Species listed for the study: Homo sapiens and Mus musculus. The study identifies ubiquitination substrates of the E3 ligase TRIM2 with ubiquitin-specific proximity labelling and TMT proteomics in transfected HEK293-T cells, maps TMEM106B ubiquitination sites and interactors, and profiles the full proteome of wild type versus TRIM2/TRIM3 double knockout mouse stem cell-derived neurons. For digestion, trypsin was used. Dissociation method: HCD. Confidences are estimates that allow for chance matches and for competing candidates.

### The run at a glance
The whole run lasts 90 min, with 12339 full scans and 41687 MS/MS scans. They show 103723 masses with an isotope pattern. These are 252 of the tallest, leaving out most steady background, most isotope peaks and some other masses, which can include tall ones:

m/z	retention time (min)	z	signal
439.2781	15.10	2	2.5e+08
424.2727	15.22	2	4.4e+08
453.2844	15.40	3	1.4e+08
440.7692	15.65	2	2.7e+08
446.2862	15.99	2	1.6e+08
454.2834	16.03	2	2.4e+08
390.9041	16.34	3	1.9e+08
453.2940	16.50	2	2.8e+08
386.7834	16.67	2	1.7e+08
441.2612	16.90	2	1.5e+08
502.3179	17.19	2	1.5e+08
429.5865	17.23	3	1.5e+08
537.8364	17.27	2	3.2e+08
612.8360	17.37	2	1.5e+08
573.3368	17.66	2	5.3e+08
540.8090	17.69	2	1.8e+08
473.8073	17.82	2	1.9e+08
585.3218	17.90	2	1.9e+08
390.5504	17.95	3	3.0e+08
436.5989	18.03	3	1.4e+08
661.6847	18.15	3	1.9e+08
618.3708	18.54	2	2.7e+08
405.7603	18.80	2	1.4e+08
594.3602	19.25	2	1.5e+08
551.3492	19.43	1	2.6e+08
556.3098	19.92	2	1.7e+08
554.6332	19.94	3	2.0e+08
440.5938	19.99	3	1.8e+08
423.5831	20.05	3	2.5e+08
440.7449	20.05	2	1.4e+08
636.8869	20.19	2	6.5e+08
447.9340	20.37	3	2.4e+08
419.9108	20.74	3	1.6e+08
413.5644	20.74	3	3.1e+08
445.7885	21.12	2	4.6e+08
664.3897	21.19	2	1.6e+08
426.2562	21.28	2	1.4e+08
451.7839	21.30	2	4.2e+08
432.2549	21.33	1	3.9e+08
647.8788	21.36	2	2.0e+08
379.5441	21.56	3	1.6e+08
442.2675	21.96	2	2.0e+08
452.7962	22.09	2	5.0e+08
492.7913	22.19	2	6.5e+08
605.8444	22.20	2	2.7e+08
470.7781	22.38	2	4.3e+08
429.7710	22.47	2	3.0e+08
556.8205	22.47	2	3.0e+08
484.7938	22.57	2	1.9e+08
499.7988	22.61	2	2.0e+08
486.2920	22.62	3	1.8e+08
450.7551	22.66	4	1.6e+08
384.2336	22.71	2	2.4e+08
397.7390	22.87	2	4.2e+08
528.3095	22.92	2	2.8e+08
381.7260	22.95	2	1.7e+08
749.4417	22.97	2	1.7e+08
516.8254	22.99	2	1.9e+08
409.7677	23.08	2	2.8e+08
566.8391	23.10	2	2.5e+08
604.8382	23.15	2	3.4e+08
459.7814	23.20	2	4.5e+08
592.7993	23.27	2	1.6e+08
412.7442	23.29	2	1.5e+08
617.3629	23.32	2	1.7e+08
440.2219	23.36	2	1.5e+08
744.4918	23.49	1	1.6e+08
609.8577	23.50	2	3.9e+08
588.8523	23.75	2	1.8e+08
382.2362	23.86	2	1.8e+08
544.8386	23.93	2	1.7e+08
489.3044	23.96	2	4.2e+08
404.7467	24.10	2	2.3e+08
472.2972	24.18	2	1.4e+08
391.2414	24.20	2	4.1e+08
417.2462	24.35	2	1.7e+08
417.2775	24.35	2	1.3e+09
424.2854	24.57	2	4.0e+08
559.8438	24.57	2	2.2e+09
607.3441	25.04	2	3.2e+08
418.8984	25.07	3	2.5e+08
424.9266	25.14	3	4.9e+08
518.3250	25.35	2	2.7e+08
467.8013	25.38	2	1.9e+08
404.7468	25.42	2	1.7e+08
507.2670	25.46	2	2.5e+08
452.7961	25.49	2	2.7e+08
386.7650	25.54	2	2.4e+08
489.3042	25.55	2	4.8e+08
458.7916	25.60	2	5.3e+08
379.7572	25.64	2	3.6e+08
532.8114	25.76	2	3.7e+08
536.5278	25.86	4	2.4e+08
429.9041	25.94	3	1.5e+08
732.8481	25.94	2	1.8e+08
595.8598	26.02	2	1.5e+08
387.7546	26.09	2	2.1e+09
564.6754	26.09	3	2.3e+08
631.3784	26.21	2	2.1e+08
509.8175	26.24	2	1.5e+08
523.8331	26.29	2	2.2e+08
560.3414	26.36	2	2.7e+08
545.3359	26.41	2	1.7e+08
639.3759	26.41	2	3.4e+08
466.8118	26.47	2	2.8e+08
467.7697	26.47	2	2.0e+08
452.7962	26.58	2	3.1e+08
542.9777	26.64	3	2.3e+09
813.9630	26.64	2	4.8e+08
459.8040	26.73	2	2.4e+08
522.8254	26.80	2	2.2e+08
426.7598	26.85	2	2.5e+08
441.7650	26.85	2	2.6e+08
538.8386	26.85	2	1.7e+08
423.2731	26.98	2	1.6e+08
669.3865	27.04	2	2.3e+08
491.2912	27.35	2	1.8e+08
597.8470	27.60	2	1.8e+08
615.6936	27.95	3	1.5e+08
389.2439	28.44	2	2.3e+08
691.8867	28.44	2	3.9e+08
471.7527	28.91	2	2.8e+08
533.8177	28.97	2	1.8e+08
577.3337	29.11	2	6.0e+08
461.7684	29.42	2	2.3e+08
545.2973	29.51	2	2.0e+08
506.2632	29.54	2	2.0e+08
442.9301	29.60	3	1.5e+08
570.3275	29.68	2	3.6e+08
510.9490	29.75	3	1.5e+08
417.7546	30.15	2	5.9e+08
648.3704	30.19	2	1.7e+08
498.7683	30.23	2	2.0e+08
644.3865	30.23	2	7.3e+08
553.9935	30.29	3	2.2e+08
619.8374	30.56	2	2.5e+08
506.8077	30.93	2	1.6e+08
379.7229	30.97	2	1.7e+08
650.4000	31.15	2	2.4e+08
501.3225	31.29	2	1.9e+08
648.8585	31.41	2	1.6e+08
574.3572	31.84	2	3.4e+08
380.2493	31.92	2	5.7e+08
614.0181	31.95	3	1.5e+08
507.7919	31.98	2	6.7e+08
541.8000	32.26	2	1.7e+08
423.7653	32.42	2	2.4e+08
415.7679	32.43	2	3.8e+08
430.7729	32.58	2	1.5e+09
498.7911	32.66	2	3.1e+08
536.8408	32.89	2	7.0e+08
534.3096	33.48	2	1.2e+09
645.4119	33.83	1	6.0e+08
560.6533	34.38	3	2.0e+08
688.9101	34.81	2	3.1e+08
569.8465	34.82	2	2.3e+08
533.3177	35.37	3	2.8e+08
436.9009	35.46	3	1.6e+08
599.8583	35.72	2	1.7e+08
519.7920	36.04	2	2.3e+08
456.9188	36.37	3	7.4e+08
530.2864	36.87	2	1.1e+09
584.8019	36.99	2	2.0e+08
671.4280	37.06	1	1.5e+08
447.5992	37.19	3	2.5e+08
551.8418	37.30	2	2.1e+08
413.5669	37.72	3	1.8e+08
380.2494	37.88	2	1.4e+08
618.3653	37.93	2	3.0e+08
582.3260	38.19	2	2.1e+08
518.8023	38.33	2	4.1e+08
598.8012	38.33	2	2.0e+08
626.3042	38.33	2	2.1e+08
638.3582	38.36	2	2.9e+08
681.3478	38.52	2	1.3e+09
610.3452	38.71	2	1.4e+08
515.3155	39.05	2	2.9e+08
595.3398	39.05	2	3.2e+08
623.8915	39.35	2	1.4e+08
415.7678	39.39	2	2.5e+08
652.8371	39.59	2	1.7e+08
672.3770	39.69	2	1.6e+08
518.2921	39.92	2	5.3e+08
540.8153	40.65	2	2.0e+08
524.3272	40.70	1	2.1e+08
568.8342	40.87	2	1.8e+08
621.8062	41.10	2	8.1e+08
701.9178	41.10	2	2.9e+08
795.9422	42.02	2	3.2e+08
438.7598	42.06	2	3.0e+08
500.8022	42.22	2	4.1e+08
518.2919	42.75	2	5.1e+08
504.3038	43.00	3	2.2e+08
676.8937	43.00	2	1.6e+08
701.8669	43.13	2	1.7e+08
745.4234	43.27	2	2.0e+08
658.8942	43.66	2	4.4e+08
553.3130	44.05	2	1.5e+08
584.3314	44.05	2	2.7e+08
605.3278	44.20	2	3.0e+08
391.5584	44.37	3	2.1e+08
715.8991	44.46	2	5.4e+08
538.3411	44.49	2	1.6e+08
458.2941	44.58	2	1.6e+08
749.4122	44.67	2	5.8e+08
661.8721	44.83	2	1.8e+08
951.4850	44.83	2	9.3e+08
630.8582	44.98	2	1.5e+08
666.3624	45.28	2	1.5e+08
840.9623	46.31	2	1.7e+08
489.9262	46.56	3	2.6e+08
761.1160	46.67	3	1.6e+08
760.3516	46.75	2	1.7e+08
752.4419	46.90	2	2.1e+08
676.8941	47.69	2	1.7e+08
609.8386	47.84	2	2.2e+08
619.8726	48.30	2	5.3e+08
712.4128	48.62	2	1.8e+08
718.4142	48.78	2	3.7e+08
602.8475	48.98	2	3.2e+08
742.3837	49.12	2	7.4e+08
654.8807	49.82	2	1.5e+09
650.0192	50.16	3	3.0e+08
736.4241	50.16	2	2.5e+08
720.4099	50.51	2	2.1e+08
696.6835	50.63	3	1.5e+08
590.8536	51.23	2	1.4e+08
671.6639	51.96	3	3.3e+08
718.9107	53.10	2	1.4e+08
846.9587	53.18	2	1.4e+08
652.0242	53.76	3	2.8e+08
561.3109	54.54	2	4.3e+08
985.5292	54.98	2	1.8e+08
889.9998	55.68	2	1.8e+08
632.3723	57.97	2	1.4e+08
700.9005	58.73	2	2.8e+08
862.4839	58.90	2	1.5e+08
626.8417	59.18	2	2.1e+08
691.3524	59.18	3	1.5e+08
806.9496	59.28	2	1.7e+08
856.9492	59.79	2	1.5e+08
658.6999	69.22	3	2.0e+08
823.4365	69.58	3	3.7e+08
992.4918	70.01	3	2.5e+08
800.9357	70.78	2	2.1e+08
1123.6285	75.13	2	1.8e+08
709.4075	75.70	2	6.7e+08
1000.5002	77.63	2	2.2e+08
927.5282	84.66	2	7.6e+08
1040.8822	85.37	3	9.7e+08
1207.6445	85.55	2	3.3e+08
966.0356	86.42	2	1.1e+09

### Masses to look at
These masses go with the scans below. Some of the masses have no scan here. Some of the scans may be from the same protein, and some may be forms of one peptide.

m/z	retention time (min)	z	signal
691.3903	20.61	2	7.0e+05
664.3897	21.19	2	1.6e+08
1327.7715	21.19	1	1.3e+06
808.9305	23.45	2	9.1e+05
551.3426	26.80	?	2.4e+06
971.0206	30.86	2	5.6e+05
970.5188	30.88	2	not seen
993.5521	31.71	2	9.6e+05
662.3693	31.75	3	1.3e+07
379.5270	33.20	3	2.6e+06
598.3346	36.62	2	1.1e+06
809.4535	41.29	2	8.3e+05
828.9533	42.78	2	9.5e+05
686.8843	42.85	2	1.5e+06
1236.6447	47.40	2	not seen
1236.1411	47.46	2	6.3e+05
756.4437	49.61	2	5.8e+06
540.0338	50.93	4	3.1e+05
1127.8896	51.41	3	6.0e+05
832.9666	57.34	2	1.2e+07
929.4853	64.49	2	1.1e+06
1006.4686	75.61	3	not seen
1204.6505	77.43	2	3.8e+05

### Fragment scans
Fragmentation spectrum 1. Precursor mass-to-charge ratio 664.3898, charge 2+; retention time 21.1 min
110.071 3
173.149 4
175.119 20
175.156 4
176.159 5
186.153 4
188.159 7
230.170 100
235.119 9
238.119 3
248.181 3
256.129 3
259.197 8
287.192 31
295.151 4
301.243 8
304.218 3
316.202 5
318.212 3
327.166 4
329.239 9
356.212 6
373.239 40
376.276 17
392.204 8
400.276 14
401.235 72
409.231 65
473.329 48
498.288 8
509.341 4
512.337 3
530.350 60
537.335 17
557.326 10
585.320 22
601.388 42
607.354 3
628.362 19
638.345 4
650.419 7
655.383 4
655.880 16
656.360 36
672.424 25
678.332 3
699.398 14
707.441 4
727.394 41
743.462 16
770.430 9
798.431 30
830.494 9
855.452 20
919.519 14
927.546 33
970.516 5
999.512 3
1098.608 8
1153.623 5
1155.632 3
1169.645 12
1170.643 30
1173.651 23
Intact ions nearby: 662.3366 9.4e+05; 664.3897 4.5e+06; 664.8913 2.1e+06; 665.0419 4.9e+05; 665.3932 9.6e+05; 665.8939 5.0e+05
Peak identities: {"230.170": "whole tag", "238.119": "int PSA-H2O", "256.129": "int PSA", "259.197": "a1+", "287.192": "b1+", "327.166": "int PSAA", "373.239": "a2+", "376.276": "y1+", "401.235": "b2+", "473.329": "y2+", "498.288": "b3+", "512.337": "y3-H2O+", "530.350": "y3+", "557.326": "a4+", "585.320": "b4+", "601.388": "y4+", "628.362": "a5+", "638.345": "b5-H2O+", "655.383": "p-H2O++", "655.880": "p-NH3++", "656.360": "b5+", "672.424": "y5+", "699.398": "a6+", "727.394": "b6+", "743.462": "y6+", "798.431": "b7+", "830.494": "y7+", "855.452": "b8+", "927.546": "y8+"}
ID: (tmt)-GNPSAAAGPK(tmt), 99%

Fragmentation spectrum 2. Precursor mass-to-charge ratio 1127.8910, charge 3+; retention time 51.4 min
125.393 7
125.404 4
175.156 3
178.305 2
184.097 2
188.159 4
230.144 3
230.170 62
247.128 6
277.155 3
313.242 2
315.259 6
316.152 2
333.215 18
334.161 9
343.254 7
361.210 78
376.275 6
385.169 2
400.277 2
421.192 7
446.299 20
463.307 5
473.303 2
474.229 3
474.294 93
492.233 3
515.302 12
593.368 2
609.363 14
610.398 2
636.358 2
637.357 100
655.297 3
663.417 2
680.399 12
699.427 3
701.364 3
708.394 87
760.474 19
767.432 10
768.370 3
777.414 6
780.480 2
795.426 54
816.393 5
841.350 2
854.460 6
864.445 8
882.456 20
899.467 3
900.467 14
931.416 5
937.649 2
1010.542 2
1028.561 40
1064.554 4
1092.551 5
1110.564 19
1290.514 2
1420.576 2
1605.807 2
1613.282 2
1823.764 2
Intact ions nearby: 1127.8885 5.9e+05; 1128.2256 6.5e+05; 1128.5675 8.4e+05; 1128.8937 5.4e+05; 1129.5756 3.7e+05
Peak identities: {"230.170": "whole tag", "315.259": "a1+", "343.254": "b1+", "376.275": "y1+", "400.277": "b2+", "463.307": "y2+", "515.302": "b3+", "663.417": "y4+", "701.364": "b5+", "760.474": "y5+", "780.480": "y10++", "816.393": "b6+", "931.416": "b7+"}
ID: (tmt)-IGDGEDDETEEC(cam)AGDVNQTK(tmt)PSLSK(tmt), 90%

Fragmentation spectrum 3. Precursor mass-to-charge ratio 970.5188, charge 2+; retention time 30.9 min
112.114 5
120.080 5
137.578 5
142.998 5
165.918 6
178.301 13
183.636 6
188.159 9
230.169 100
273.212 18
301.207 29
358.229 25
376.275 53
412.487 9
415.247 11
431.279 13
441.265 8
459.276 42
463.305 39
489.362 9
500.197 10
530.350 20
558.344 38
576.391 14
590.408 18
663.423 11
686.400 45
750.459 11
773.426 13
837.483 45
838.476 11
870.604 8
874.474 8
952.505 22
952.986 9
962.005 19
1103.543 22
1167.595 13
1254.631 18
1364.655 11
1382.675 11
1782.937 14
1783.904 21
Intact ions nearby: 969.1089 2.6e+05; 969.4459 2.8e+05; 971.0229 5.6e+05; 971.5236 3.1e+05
Peak identities: {"230.169": "whole tag", "273.212": "a1+", "301.207": "b1+", "358.229": "b2+", "376.275": "y1+", "431.279": "a3+", "441.265": "b3-H2O+", "459.276": "b3+", "463.305": "y2+", "530.350": "a4+", "558.344": "b4+", "576.391": "y3+", "663.423": "y4+", "686.400": "b5+", "750.459": "y5+", "773.426": "b6+", "837.483": "y6+", "874.474": "b7+", "952.505": "y7+", "962.005": "p-NH3++", "1103.543": "b9+", "1167.595": "y9+", "1254.631": "y10+", "1364.655": "b12+", "1382.675": "y11+"}
ID: (tmt)-AGTVQSTNDSSSLSK(tmt), 99%

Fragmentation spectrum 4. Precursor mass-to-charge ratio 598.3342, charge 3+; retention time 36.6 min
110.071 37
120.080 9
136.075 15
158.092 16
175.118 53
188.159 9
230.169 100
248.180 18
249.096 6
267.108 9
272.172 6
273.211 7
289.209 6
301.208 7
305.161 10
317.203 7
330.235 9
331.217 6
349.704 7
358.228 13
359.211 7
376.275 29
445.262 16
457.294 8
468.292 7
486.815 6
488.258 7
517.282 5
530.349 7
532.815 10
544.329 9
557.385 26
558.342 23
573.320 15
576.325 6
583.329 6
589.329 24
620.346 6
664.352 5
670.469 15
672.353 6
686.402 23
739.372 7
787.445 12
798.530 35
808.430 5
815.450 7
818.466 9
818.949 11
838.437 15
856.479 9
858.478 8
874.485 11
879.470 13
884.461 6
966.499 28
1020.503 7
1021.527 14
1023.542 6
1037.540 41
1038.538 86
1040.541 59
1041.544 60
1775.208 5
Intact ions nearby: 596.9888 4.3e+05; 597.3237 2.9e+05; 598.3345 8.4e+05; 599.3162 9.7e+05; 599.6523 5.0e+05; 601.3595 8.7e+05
Peak identities: no ion series assigned
ID: no peptide assigned

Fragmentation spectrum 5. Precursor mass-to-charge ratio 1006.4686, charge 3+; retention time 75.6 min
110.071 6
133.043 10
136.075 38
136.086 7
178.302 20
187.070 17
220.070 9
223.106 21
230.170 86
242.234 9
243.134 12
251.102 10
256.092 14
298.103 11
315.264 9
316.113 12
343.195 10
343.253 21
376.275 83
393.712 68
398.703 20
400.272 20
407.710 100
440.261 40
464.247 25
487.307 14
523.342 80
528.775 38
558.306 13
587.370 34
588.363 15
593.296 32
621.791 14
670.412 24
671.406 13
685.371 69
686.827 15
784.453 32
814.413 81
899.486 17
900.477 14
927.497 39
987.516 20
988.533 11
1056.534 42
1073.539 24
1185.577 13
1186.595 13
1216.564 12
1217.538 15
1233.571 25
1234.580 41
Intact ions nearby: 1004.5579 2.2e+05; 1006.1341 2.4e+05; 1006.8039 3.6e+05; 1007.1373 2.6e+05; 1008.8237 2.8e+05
Peak identities: {"133.043": "imm. C(cam)", "136.075": "imm. Y", "230.170": "whole tag", "298.103": "int EEG-H2O", "316.113": "int EEG", "343.253": "b1+", "376.275": "y1+", "400.272": "b2+", "487.307": "b3+", "523.342": "y2+", "670.412": "y3+", "685.371": "b5-CH4SO+", "784.453": "y4+", "814.413": "b6-CH4SO+", "899.486": "y5+", "927.497": "b7-CH4SO+", "1056.534": "b8-CH4SO+", "1073.539": "y7+", "1185.577": "b9-CH4SO+", "1233.571": "y8+"}
ID: (tmt)-IGSM(ox)DELEEGESYVC(cam)SSDNFFK(tmt), 90%

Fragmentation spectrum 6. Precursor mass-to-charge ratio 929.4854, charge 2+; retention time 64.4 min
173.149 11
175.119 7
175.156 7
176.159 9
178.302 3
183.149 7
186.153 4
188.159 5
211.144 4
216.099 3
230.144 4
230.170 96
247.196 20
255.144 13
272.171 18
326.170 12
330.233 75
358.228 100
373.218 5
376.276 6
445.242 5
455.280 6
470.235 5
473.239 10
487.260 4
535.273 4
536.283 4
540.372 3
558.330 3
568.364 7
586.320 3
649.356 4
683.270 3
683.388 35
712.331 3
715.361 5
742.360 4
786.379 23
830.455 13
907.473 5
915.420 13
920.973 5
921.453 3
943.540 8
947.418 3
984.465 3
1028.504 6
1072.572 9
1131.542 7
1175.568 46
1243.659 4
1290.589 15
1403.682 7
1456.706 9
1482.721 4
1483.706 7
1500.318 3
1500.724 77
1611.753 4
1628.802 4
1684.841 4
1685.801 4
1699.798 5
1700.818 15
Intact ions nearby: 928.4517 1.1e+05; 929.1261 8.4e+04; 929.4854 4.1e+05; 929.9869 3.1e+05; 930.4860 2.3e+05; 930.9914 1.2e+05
Peak identities: {"175.119": "y1+", "183.149": "int PL-CO", "211.144": "int PL", "216.099": "int NT", "230.170": "whole tag", "255.144": "y2-NH3+", "272.171": "y2+", "326.170": "int PLD", "330.233": "a1+", "358.228": "b1+", "373.218": "y3+", "455.280": "b2+", "470.235": "y4-NH3+", "473.239": "int PLDF", "487.260": "y4+", "540.372": "a3+", "568.364": "b3+", "586.320": "int PLDFI", "683.388": "b4+", "712.331": "y6-NH3+", "715.361": "int PLDFIE", "742.360": "y13-NH3++", "786.379": "y7+", "830.455": "b5+", "915.420": "y8+", "920.973": "p-NH3++", "943.540": "b6+", "1028.504": "y9+", "1072.572": "b7+", "1175.568": "y10+", "1243.659": "b9+", "1290.589": "y11+", "1403.682": "y12+", "1482.721": "y13-H2O+", "1483.706": "y13-NH3+", "1500.724": "y13+"}
ID: (tmt)-QPLDFIEGNQNTPR, 99%

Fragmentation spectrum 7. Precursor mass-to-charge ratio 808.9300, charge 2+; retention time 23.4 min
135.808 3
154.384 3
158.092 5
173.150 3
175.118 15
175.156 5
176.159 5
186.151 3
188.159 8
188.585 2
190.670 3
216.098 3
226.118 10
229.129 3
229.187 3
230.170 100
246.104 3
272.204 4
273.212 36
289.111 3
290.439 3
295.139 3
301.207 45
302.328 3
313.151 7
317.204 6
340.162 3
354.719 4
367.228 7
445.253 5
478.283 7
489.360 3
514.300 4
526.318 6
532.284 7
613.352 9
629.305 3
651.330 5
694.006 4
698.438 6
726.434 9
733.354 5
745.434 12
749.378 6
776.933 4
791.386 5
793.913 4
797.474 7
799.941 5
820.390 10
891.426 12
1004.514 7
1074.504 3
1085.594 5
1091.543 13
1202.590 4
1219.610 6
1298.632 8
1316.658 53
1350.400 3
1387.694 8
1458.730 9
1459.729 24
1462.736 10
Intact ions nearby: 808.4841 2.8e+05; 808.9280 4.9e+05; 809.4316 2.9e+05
Peak identities: {"158.092": "y1-NH3+", "175.118": "y1+", "216.098": "int QS", "226.118": "int PQ", "229.129": "y2-NH3+", "230.170": "whole tag", "273.212": "a1+", "295.139": "int PQS-H2O", "301.207": "b1+", "313.151": "int PQS", "445.253": "y4+", "526.318": "b3+", "532.284": "y5+", "613.352": "b4+", "629.305": "y6-NH3+", "698.438": "a5+", "726.434": "b5+", "733.354": "y7+", "797.474": "b6+", "820.390": "y8+", "891.426": "y9+", "1004.514": "y10+", "1091.543": "y11+", "1202.590": "y12-NH3+", "1219.610": "y12+", "1298.632": "y13-H2O+", "1316.658": "y13+"}
ID: (tmt)-APQSLASSNSAQAR, 99%

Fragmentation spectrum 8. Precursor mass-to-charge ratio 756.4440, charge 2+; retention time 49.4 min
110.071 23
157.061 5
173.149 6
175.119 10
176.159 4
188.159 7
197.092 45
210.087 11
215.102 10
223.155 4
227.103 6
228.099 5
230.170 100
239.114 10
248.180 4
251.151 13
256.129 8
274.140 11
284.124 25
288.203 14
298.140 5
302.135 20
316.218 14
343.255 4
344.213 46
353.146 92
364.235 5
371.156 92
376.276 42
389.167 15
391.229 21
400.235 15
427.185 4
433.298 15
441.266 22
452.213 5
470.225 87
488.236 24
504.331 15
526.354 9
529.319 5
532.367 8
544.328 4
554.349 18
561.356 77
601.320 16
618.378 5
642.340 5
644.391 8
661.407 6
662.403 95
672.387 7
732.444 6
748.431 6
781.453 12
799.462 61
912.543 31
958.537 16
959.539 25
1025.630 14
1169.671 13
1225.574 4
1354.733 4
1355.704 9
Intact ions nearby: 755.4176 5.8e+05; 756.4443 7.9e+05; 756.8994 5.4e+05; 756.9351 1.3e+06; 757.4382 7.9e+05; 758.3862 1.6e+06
Peak identities: {"230.170": "whole tag", "316.218": "a1+", "344.213": "b1+", "376.276": "y1+", "433.298": "y2+", "441.266": "b2+", "526.354": "a3+", "532.367": "y3+", "554.349": "b3+", "661.407": "y4+", "732.444": "y5+", "958.537": "y7+"}
ID: (tmt)-NPLPEAEVGK(tmt), 99%

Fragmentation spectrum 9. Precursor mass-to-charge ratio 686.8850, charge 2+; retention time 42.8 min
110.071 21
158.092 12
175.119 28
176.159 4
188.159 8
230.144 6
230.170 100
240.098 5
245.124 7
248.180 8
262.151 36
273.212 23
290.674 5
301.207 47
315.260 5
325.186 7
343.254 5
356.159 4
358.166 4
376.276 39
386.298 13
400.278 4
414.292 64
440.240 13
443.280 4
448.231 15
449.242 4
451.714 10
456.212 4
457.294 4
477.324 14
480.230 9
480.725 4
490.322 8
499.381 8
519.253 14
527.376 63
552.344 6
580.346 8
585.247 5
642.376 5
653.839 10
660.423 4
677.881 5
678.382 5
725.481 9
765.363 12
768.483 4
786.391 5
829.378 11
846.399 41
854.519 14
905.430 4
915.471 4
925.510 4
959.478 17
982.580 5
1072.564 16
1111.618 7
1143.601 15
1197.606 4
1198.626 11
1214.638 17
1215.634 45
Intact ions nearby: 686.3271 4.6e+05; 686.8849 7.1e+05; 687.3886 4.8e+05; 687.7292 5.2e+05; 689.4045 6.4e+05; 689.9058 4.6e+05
Peak identities: {"158.092": "y1-NH3+", "175.119": "y1+", "230.170": "whole tag", "245.124": "y2-NH3+", "262.151": "y2+", "273.212": "a1+", "301.207": "b1+", "386.298": "a2+", "414.292": "b2+", "456.212": "int PTEQ", "499.381": "a3+", "519.253": "y4+", "527.376": "b3+", "677.881": "p-H2O++", "678.382": "p-H2O++ iso1", "725.481": "b5+", "846.399": "y7+", "854.519": "b6+", "959.478": "y8+", "982.580": "b7+", "1072.564": "y9+", "1111.618": "b8+"}
ID: (tmt)-ALLPTEQESR, 99%

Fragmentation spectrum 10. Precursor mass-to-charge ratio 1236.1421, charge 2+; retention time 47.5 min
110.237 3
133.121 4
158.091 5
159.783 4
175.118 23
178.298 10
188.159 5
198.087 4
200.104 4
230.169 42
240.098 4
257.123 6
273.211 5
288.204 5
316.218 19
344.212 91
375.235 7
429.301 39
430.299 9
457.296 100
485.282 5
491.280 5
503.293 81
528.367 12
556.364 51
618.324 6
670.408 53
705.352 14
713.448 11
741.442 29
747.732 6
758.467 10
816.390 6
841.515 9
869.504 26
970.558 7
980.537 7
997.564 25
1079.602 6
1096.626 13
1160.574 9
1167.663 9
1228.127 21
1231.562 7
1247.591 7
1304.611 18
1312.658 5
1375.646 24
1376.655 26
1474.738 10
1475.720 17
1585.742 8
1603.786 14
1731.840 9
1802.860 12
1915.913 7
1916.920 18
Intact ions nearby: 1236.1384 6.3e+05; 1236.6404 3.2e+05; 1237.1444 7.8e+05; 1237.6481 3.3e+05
Peak identities: {"158.091": "y1-NH3+", "175.118": "y1+", "200.104": "int AQ", "230.169": "whole tag", "257.123": "int QQ", "288.204": "y2+", "316.218": "a1+", "344.212": "b1+", "375.235": "y3+", "429.301": "a2+", "457.296": "b2+", "485.282": "y4-H2O+", "503.293": "y4+", "528.367": "a3+", "556.364": "b3+", "618.324": "y5+", "670.408": "b4+", "705.352": "y6+", "713.448": "a5+", "741.442": "b5+", "816.390": "y7-NH3+", "869.504": "b6+", "980.537": "b7-NH3+", "997.564": "b7+", "1079.602": "b8-NH3+", "1096.626": "b8+", "1160.574": "y10+", "1167.663": "b9+", "1247.591": "y11+", "1304.611": "y12+", "1375.646": "y13+", "1376.655": "y13+ iso1", "1474.738": "y14+", "1585.742": "y15-NH3+", "1915.913": "y18+"}
ID: (tmt)-NLVNAQQVAGSAQQQSDQSIR, 99%

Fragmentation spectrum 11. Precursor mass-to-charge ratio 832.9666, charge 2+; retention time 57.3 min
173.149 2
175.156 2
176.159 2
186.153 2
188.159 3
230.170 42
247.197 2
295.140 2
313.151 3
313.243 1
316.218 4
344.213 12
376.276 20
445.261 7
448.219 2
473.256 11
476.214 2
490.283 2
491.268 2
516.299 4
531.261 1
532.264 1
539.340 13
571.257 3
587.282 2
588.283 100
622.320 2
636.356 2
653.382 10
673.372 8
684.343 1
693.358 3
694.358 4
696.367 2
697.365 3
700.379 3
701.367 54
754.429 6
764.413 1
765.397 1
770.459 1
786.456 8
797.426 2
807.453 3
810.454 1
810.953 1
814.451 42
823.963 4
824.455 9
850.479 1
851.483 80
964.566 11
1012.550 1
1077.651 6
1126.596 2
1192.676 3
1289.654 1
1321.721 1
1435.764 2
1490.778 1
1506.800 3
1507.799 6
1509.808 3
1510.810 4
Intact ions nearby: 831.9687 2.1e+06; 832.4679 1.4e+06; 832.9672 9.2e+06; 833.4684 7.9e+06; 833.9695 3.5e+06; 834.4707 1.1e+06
Peak identities: {"230.170": "whole tag", "295.140": "int PTN-H2O", "313.151": "int PTN", "316.218": "a1+", "344.213": "b1+", "376.276": "y1+", "445.261": "a2+", "473.256": "b2+", "476.214": "int PTNY", "539.340": "y2+", "571.257": "b3-NH3+", "588.283": "b3+", "636.356": "y3-NH3+", "653.382": "y3+", "673.372": "a4+", "684.343": "b4-NH3+", "701.367": "b4+", "754.429": "y4+", "786.456": "a5+", "797.426": "b5-NH3+", "814.451": "b5+", "823.963": "p-H2O++", "824.455": "p-NH3++", "851.483": "y5+", "964.566": "y6+", "1012.550": "b7+", "1077.651": "y7+", "1126.596": "b8+", "1192.676": "y8+", "1289.654": "b9+", "1321.721": "y9+"}
ID: (tmt)-NEDIIPTNYK(tmt), 99%

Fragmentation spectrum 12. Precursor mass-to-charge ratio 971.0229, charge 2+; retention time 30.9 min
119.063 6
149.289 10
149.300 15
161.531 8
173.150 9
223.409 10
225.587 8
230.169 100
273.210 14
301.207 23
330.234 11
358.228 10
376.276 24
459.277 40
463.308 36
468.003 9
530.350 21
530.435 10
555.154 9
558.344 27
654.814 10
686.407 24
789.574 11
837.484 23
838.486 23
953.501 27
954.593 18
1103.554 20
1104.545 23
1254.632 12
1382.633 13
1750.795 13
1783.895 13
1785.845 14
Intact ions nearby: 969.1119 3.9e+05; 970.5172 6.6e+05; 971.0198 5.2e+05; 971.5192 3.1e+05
Peak identities: {"230.169": "whole tag", "273.210": "a1+", "301.207": "b1+", "330.234": "a2+", "358.228": "b2+", "376.276": "y1+", "459.277": "b3+", "463.308": "y2+", "530.350": "a4+", "558.344": "b4+", "686.407": "b5+", "837.484": "y6+", "838.486": "y6+ iso1", "1103.554": "b9+", "1254.632": "y10+"}
ID: (tmt)-AGTVQSTNDSSSLSK(tmt) isolated at M+1, 99%

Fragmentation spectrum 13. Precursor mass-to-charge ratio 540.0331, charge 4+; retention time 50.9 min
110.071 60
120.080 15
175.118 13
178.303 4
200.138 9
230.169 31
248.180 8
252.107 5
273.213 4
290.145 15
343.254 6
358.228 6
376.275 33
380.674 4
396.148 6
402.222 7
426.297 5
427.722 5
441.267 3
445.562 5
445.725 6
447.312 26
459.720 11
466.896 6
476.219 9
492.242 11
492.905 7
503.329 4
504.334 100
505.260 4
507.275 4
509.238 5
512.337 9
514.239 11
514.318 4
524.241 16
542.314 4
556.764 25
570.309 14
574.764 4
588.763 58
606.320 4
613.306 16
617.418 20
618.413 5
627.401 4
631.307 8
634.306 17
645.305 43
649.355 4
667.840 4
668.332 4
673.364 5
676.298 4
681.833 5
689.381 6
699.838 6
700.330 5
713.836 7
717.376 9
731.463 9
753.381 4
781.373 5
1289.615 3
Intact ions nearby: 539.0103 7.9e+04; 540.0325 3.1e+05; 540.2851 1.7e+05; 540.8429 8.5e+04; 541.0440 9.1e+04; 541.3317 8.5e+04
Peak identities: {"110.071": "imm. H", "120.080": "imm. F", "230.169": "whole tag", "252.107": "int HN", "273.213": "a1+", "358.228": "b2+", "376.275": "y1+", "396.148": "int HEE", "441.267": "b3-CH4SO+", "447.312": "y2+", "459.720": "b6++", "504.334": "y3+", "505.260": "b3+", "509.238": "int HEEL", "514.239": "b11+++", "524.241": "b7++", "570.309": "b4-CH4SO+", "588.763": "b8++", "617.418": "y4+", "634.306": "b4+", "645.305": "b9++", "713.836": "b10++", "717.376": "b5-CH4SO+", "731.463": "y5+", "753.381": "a5+", "781.373": "b5+"}
ID: (tmt)-AGM(ox)EFHEELHNLGAK(tmt), 99%

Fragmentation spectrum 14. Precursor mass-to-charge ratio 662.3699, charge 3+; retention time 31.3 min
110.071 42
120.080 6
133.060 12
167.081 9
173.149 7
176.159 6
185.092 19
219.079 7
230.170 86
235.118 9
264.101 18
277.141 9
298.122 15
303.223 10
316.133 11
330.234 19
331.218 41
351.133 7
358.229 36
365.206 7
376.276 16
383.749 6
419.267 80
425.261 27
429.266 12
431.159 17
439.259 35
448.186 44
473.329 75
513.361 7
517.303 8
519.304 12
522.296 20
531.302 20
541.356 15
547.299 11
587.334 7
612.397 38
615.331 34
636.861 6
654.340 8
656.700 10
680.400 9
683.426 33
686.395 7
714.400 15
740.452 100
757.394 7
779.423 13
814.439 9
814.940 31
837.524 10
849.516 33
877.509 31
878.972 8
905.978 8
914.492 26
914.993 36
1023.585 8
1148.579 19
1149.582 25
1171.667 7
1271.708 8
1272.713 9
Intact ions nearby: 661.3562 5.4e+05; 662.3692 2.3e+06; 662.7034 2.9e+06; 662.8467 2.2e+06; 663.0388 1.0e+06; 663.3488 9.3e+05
Peak identities: {"110.071": "imm. H", "120.080": "imm. F", "230.170": "whole tag", "330.234": "a1+", "358.229": "b1+", "365.206": "int AHR", "376.276": "y1+", "383.749": "y4++", "419.267": "y5++", "429.266": "b2+", "473.329": "y2+", "587.334": "a4+", "615.331": "b4+", "656.700": "p-NH3+++", "714.400": "b5+", "814.439": "y13++", "837.524": "y5+", "1023.585": "y7+", "1148.579": "b9+", "1149.582": "b9+ iso1", "1271.708": "y9+", "1272.713": "y9+ iso1"}
ID: (tmt)-QAGEVTFADAHRPK(tmt), 99%

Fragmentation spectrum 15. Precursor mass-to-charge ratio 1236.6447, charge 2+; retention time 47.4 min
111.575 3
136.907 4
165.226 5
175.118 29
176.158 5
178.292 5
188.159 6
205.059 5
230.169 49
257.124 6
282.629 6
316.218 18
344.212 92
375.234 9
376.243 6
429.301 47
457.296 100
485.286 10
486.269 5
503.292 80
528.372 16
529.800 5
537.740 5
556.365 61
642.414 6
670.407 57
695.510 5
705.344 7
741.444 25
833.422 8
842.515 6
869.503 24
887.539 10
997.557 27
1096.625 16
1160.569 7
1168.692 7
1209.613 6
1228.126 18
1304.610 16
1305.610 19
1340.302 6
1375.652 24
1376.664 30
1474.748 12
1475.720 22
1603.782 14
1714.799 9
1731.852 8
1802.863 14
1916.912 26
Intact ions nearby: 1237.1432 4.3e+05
Peak identities: {"175.118": "y1+", "230.169": "whole tag", "257.124": "int QQ", "316.218": "a1+", "344.212": "b1+", "375.234": "y3+", "429.301": "a2+", "457.296": "b2+", "485.286": "y4-H2O+", "486.269": "y4-NH3+", "503.292": "y4+", "528.372": "a3+", "556.365": "b3+", "642.414": "a4+", "670.407": "b4+", "705.344": "y6+", "741.444": "b5+", "869.503": "b6+", "997.557": "b7+", "1096.625": "b8+", "1160.569": "y10+", "1304.610": "y12+", "1305.610": "y12+ iso1", "1375.652": "y13+", "1376.664": "y13+ iso1"}
ID: (tmt)-NLVNAQQVAGSAQQQSDQSIR isolated at M+1, 95%

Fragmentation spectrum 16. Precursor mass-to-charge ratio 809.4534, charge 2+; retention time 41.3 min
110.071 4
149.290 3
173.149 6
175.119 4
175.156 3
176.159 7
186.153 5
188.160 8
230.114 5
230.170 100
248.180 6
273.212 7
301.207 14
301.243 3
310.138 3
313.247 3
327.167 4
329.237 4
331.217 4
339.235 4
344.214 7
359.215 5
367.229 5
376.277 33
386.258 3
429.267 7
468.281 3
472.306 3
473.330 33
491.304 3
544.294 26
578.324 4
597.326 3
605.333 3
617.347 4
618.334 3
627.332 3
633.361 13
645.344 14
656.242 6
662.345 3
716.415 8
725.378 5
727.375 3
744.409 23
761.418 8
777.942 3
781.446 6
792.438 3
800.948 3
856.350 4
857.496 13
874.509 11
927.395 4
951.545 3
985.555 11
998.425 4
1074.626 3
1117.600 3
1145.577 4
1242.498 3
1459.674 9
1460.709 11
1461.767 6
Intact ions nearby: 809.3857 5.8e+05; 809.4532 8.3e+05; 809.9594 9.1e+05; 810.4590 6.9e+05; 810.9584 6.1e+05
Peak identities: {"230.170": "whole tag", "273.212": "a1+", "301.207": "b1+", "376.277": "y1+", "429.267": "b2+", "473.330": "y2+", "544.294": "b3+", "617.347": "a4+", "627.332": "b4-H2O+", "633.361": "y3+", "645.344": "b4+", "716.415": "a5+", "744.409": "b5+", "761.418": "y4+", "800.948": "p-NH3++", "857.496": "b6+", "874.509": "y5+", "985.555": "b7+", "1074.626": "y7+", "1145.577": "b8+"}
ID: (tmt)-AQDTVLQC(cam)PK(tmt), 99%

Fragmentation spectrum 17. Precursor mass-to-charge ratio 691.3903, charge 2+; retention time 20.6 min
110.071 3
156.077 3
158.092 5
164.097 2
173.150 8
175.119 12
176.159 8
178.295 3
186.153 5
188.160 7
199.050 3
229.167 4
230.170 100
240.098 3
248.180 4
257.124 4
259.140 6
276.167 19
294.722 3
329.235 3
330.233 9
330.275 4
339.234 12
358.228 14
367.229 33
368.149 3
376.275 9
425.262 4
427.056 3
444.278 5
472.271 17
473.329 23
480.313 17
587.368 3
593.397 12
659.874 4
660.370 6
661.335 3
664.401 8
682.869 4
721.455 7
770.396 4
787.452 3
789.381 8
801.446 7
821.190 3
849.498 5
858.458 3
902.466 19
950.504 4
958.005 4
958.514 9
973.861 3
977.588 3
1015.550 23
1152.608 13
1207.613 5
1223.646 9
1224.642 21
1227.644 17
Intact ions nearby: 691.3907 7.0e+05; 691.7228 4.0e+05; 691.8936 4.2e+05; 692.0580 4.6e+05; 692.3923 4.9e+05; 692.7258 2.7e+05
Peak identities: {"110.071": "imm. H", "158.092": "y1-NH3+", "175.119": "y1+", "230.170": "whole tag", "259.140": "y2-NH3+", "276.167": "y2+", "339.234": "a1+", "367.229": "b1+", "425.262": "b5++", "480.313": "b2+", "593.397": "b3+", "721.455": "b4+", "789.381": "y6+", "902.466": "y7+", "1015.550": "y8+"}
ID: (tmt)-HILQQQETR, 99%

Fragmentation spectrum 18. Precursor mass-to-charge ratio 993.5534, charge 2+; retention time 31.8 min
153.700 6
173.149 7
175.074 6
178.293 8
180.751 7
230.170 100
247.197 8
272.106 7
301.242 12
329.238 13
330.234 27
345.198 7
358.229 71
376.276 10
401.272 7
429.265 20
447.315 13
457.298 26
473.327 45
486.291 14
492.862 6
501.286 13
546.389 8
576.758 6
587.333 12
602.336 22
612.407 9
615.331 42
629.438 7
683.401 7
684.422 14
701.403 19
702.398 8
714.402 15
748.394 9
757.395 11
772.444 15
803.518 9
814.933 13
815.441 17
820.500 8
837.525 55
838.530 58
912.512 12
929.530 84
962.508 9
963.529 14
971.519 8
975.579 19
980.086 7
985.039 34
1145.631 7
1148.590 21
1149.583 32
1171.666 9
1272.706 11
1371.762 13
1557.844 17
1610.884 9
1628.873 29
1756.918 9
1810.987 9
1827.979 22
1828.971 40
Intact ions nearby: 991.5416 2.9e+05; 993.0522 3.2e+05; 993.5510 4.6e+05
Peak identities: {"230.170": "whole tag", "330.234": "a1+", "358.229": "b1+", "376.276": "y1+", "401.272": "a2+", "429.265": "b2+", "473.327": "y2+", "486.291": "b3+", "587.333": "a4+", "612.407": "y3-NH3+", "615.331": "b4+", "629.438": "y3+", "714.402": "b5+", "815.441": "b6+", "820.500": "y5-NH3+", "837.525": "y5+", "838.530": "y5+ iso1", "962.508": "b7+", "1148.590": "b9+", "1149.583": "b9+ iso1"}
ID: (tmt)-QAGEVTFADAHRPK(tmt) isolated at M+1, 99%

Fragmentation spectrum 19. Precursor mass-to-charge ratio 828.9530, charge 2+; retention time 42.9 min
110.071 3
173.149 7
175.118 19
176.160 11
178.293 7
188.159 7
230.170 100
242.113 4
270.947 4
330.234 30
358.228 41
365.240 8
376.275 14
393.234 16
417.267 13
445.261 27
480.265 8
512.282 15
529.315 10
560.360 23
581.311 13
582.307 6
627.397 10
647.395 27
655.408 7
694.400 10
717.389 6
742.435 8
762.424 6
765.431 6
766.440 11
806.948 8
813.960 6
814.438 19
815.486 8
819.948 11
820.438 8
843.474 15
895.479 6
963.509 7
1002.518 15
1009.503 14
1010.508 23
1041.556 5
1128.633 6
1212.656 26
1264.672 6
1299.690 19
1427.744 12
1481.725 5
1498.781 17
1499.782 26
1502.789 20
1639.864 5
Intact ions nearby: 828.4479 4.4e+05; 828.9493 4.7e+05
Peak identities: {"175.118": "y1+", "230.170": "whole tag", "242.113": "int SPG", "330.234": "a1+", "358.228": "b1+", "417.267": "a2+", "445.261": "b2+", "512.282": "y5-NH3+", "529.315": "y5+", "627.397": "a4+", "655.408": "b4+", "717.389": "y7+", "742.435": "b5+", "814.438": "y8+", "815.486": "a6+", "819.948": "p-H2O++", "820.438": "p-NH3++", "843.474": "b6+", "1002.518": "y10+", "1212.656": "y12+", "1264.672": "b11-H2O+", "1299.690": "y13+"}
ID: (tmt)-QSPISTPTSPGSLR, 90%

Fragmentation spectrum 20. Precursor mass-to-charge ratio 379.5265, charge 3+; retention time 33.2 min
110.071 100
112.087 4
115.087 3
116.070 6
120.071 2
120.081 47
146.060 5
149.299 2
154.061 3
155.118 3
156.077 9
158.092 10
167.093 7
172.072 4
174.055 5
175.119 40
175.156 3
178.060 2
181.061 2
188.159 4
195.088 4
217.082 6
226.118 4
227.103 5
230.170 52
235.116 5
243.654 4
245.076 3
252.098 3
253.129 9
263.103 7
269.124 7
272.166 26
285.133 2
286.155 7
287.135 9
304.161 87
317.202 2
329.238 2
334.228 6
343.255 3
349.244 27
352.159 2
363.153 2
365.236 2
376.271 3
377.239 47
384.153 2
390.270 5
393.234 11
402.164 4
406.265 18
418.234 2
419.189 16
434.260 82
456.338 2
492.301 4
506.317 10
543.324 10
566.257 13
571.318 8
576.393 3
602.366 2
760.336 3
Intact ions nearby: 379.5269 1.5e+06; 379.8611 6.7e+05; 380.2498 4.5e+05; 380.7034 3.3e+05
Peak identities: {"110.071": "imm. H", "112.087": "imm. R-NH3", "120.081": "imm. F", "158.092": "y1-NH3+", "167.093": "int GH-CO", "175.119": "y1+", "195.088": "int GH", "217.082": "int DE-CO", "230.170": "whole tag", "245.076": "int DE", "263.103": "int FD", "285.133": "int HF", "287.135": "y2-NH3+", "304.161": "y2+", "349.244": "a1+", "352.159": "y5++", "377.239": "b1+", "402.164": "y3-NH3+", "406.265": "a2+", "419.189": "y3+", "434.260": "b2+", "543.324": "a3+", "566.257": "y4+", "571.318": "b3+", "760.336": "y6+"}
ID: (tmt)-FGHFDER, 99%

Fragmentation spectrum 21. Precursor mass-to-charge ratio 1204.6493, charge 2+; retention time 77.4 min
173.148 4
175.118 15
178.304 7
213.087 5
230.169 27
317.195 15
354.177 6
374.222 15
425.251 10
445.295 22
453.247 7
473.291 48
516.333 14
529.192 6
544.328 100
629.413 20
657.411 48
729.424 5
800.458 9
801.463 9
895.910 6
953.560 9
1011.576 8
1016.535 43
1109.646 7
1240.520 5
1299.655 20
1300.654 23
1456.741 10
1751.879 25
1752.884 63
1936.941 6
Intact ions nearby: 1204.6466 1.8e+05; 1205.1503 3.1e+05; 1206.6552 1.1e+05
Peak identities: {"175.118": "y1+", "230.169": "whole tag", "317.195": "y3+", "354.177": "int PGAAG", "374.222": "b2+", "445.295": "a3+", "453.247": "int PGAAGV", "473.291": "b3+", "516.333": "a4+", "544.328": "b4+", "629.413": "a5+", "657.411": "b5+", "729.424": "y7+", "800.458": "y8+", "953.560": "b9+", "1016.535": "y10+", "1109.646": "b11+", "1299.655": "y13+", "1300.654": "y13+ iso1", "1751.879": "y19+"}
ID: (tmt)-SGVALPGAAGVPADSEAGLLEAAR, 90%

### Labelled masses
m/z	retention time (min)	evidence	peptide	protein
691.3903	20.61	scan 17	(tmt)-HILQQQETR	Helz
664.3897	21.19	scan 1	(tmt)-GNPSAAAGPK(tmt)	Dcx
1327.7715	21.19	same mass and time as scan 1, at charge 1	(tmt)-GNPSAAAGPK(tmt)	Dcx
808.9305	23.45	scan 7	(tmt)-APQSLASSNSAQAR	Dcx
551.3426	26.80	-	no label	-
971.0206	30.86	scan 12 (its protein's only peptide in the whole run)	(tmt)-AGTVQSTNDSSSLSK(tmt) isolated at M+1	Lcmt2 (rests on one peptide)
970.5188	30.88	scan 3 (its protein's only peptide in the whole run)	(tmt)-AGTVQSTNDSSSLSK(tmt)	Lcmt2 (rests on one peptide)
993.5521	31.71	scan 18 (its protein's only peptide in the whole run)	(tmt)-QAGEVTFADAHRPK(tmt) isolated at M+1	Srsf5 (rests on one peptide)
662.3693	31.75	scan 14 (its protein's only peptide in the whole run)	(tmt)-QAGEVTFADAHRPK(tmt)	Srsf5 (rests on one peptide)
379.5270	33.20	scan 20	(tmt)-FGHFDER	Dcx
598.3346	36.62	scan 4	no label	-
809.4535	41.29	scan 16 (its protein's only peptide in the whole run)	(tmt)-AQDTVLQC(cam)PK(tmt)	Znf106 (rests on one peptide)
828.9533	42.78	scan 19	(tmt)-QSPISTPTSPGSLR	Dcx
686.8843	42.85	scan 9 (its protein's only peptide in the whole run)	(tmt)-ALLPTEQESR	Phf24 (rests on one peptide)
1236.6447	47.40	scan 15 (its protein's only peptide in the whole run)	(tmt)-NLVNAQQVAGSAQQQSDQSIR isolated at M+1	Tut4 (rests on one peptide)
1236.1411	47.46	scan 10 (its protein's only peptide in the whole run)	(tmt)-NLVNAQQVAGSAQQQSDQSIR	Tut4 (rests on one peptide)
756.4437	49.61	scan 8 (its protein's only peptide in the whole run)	(tmt)-NPLPEAEVGK(tmt)	Sfswap (rests on one peptide)
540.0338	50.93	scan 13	(tmt)-AGM(ox)EFHEELHNLGAK(tmt)	Plcl1
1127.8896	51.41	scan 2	(tmt)-IGDGEDDETEEC(cam)AGDVNQTK(tmt)PSLSK(tmt)	Mapk8ip3
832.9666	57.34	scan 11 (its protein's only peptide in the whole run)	(tmt)-NEDIIPTNYK(tmt)	Slc25a17 (rests on one peptide)
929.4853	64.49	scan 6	(tmt)-QPLDFIEGNQNTPR	Plcl1
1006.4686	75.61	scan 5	(tmt)-IGSM(ox)DELEEGESYVC(cam)SSDNFFK(tmt)	Dcx
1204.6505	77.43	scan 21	(tmt)-SGVALPGAAGVPADSEAGLLEAAR	Plcl1

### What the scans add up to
- Scans 1, 5, 7, 19 and 20: 5 peptides of Neuronal migration protein doublecortin (Dcx, O88809). These scans cover residues 5-11, 113-134, 158-171, 276-285 and 331-344 of its 366 residues.
- Scans 6, 13 and 21: 3 peptides of Inactive phospholipase C-like protein 1 (Plcl1, Q3USB7). These scans cover residues 48-71, 228-241 and 999-1013 of its 1096 residues.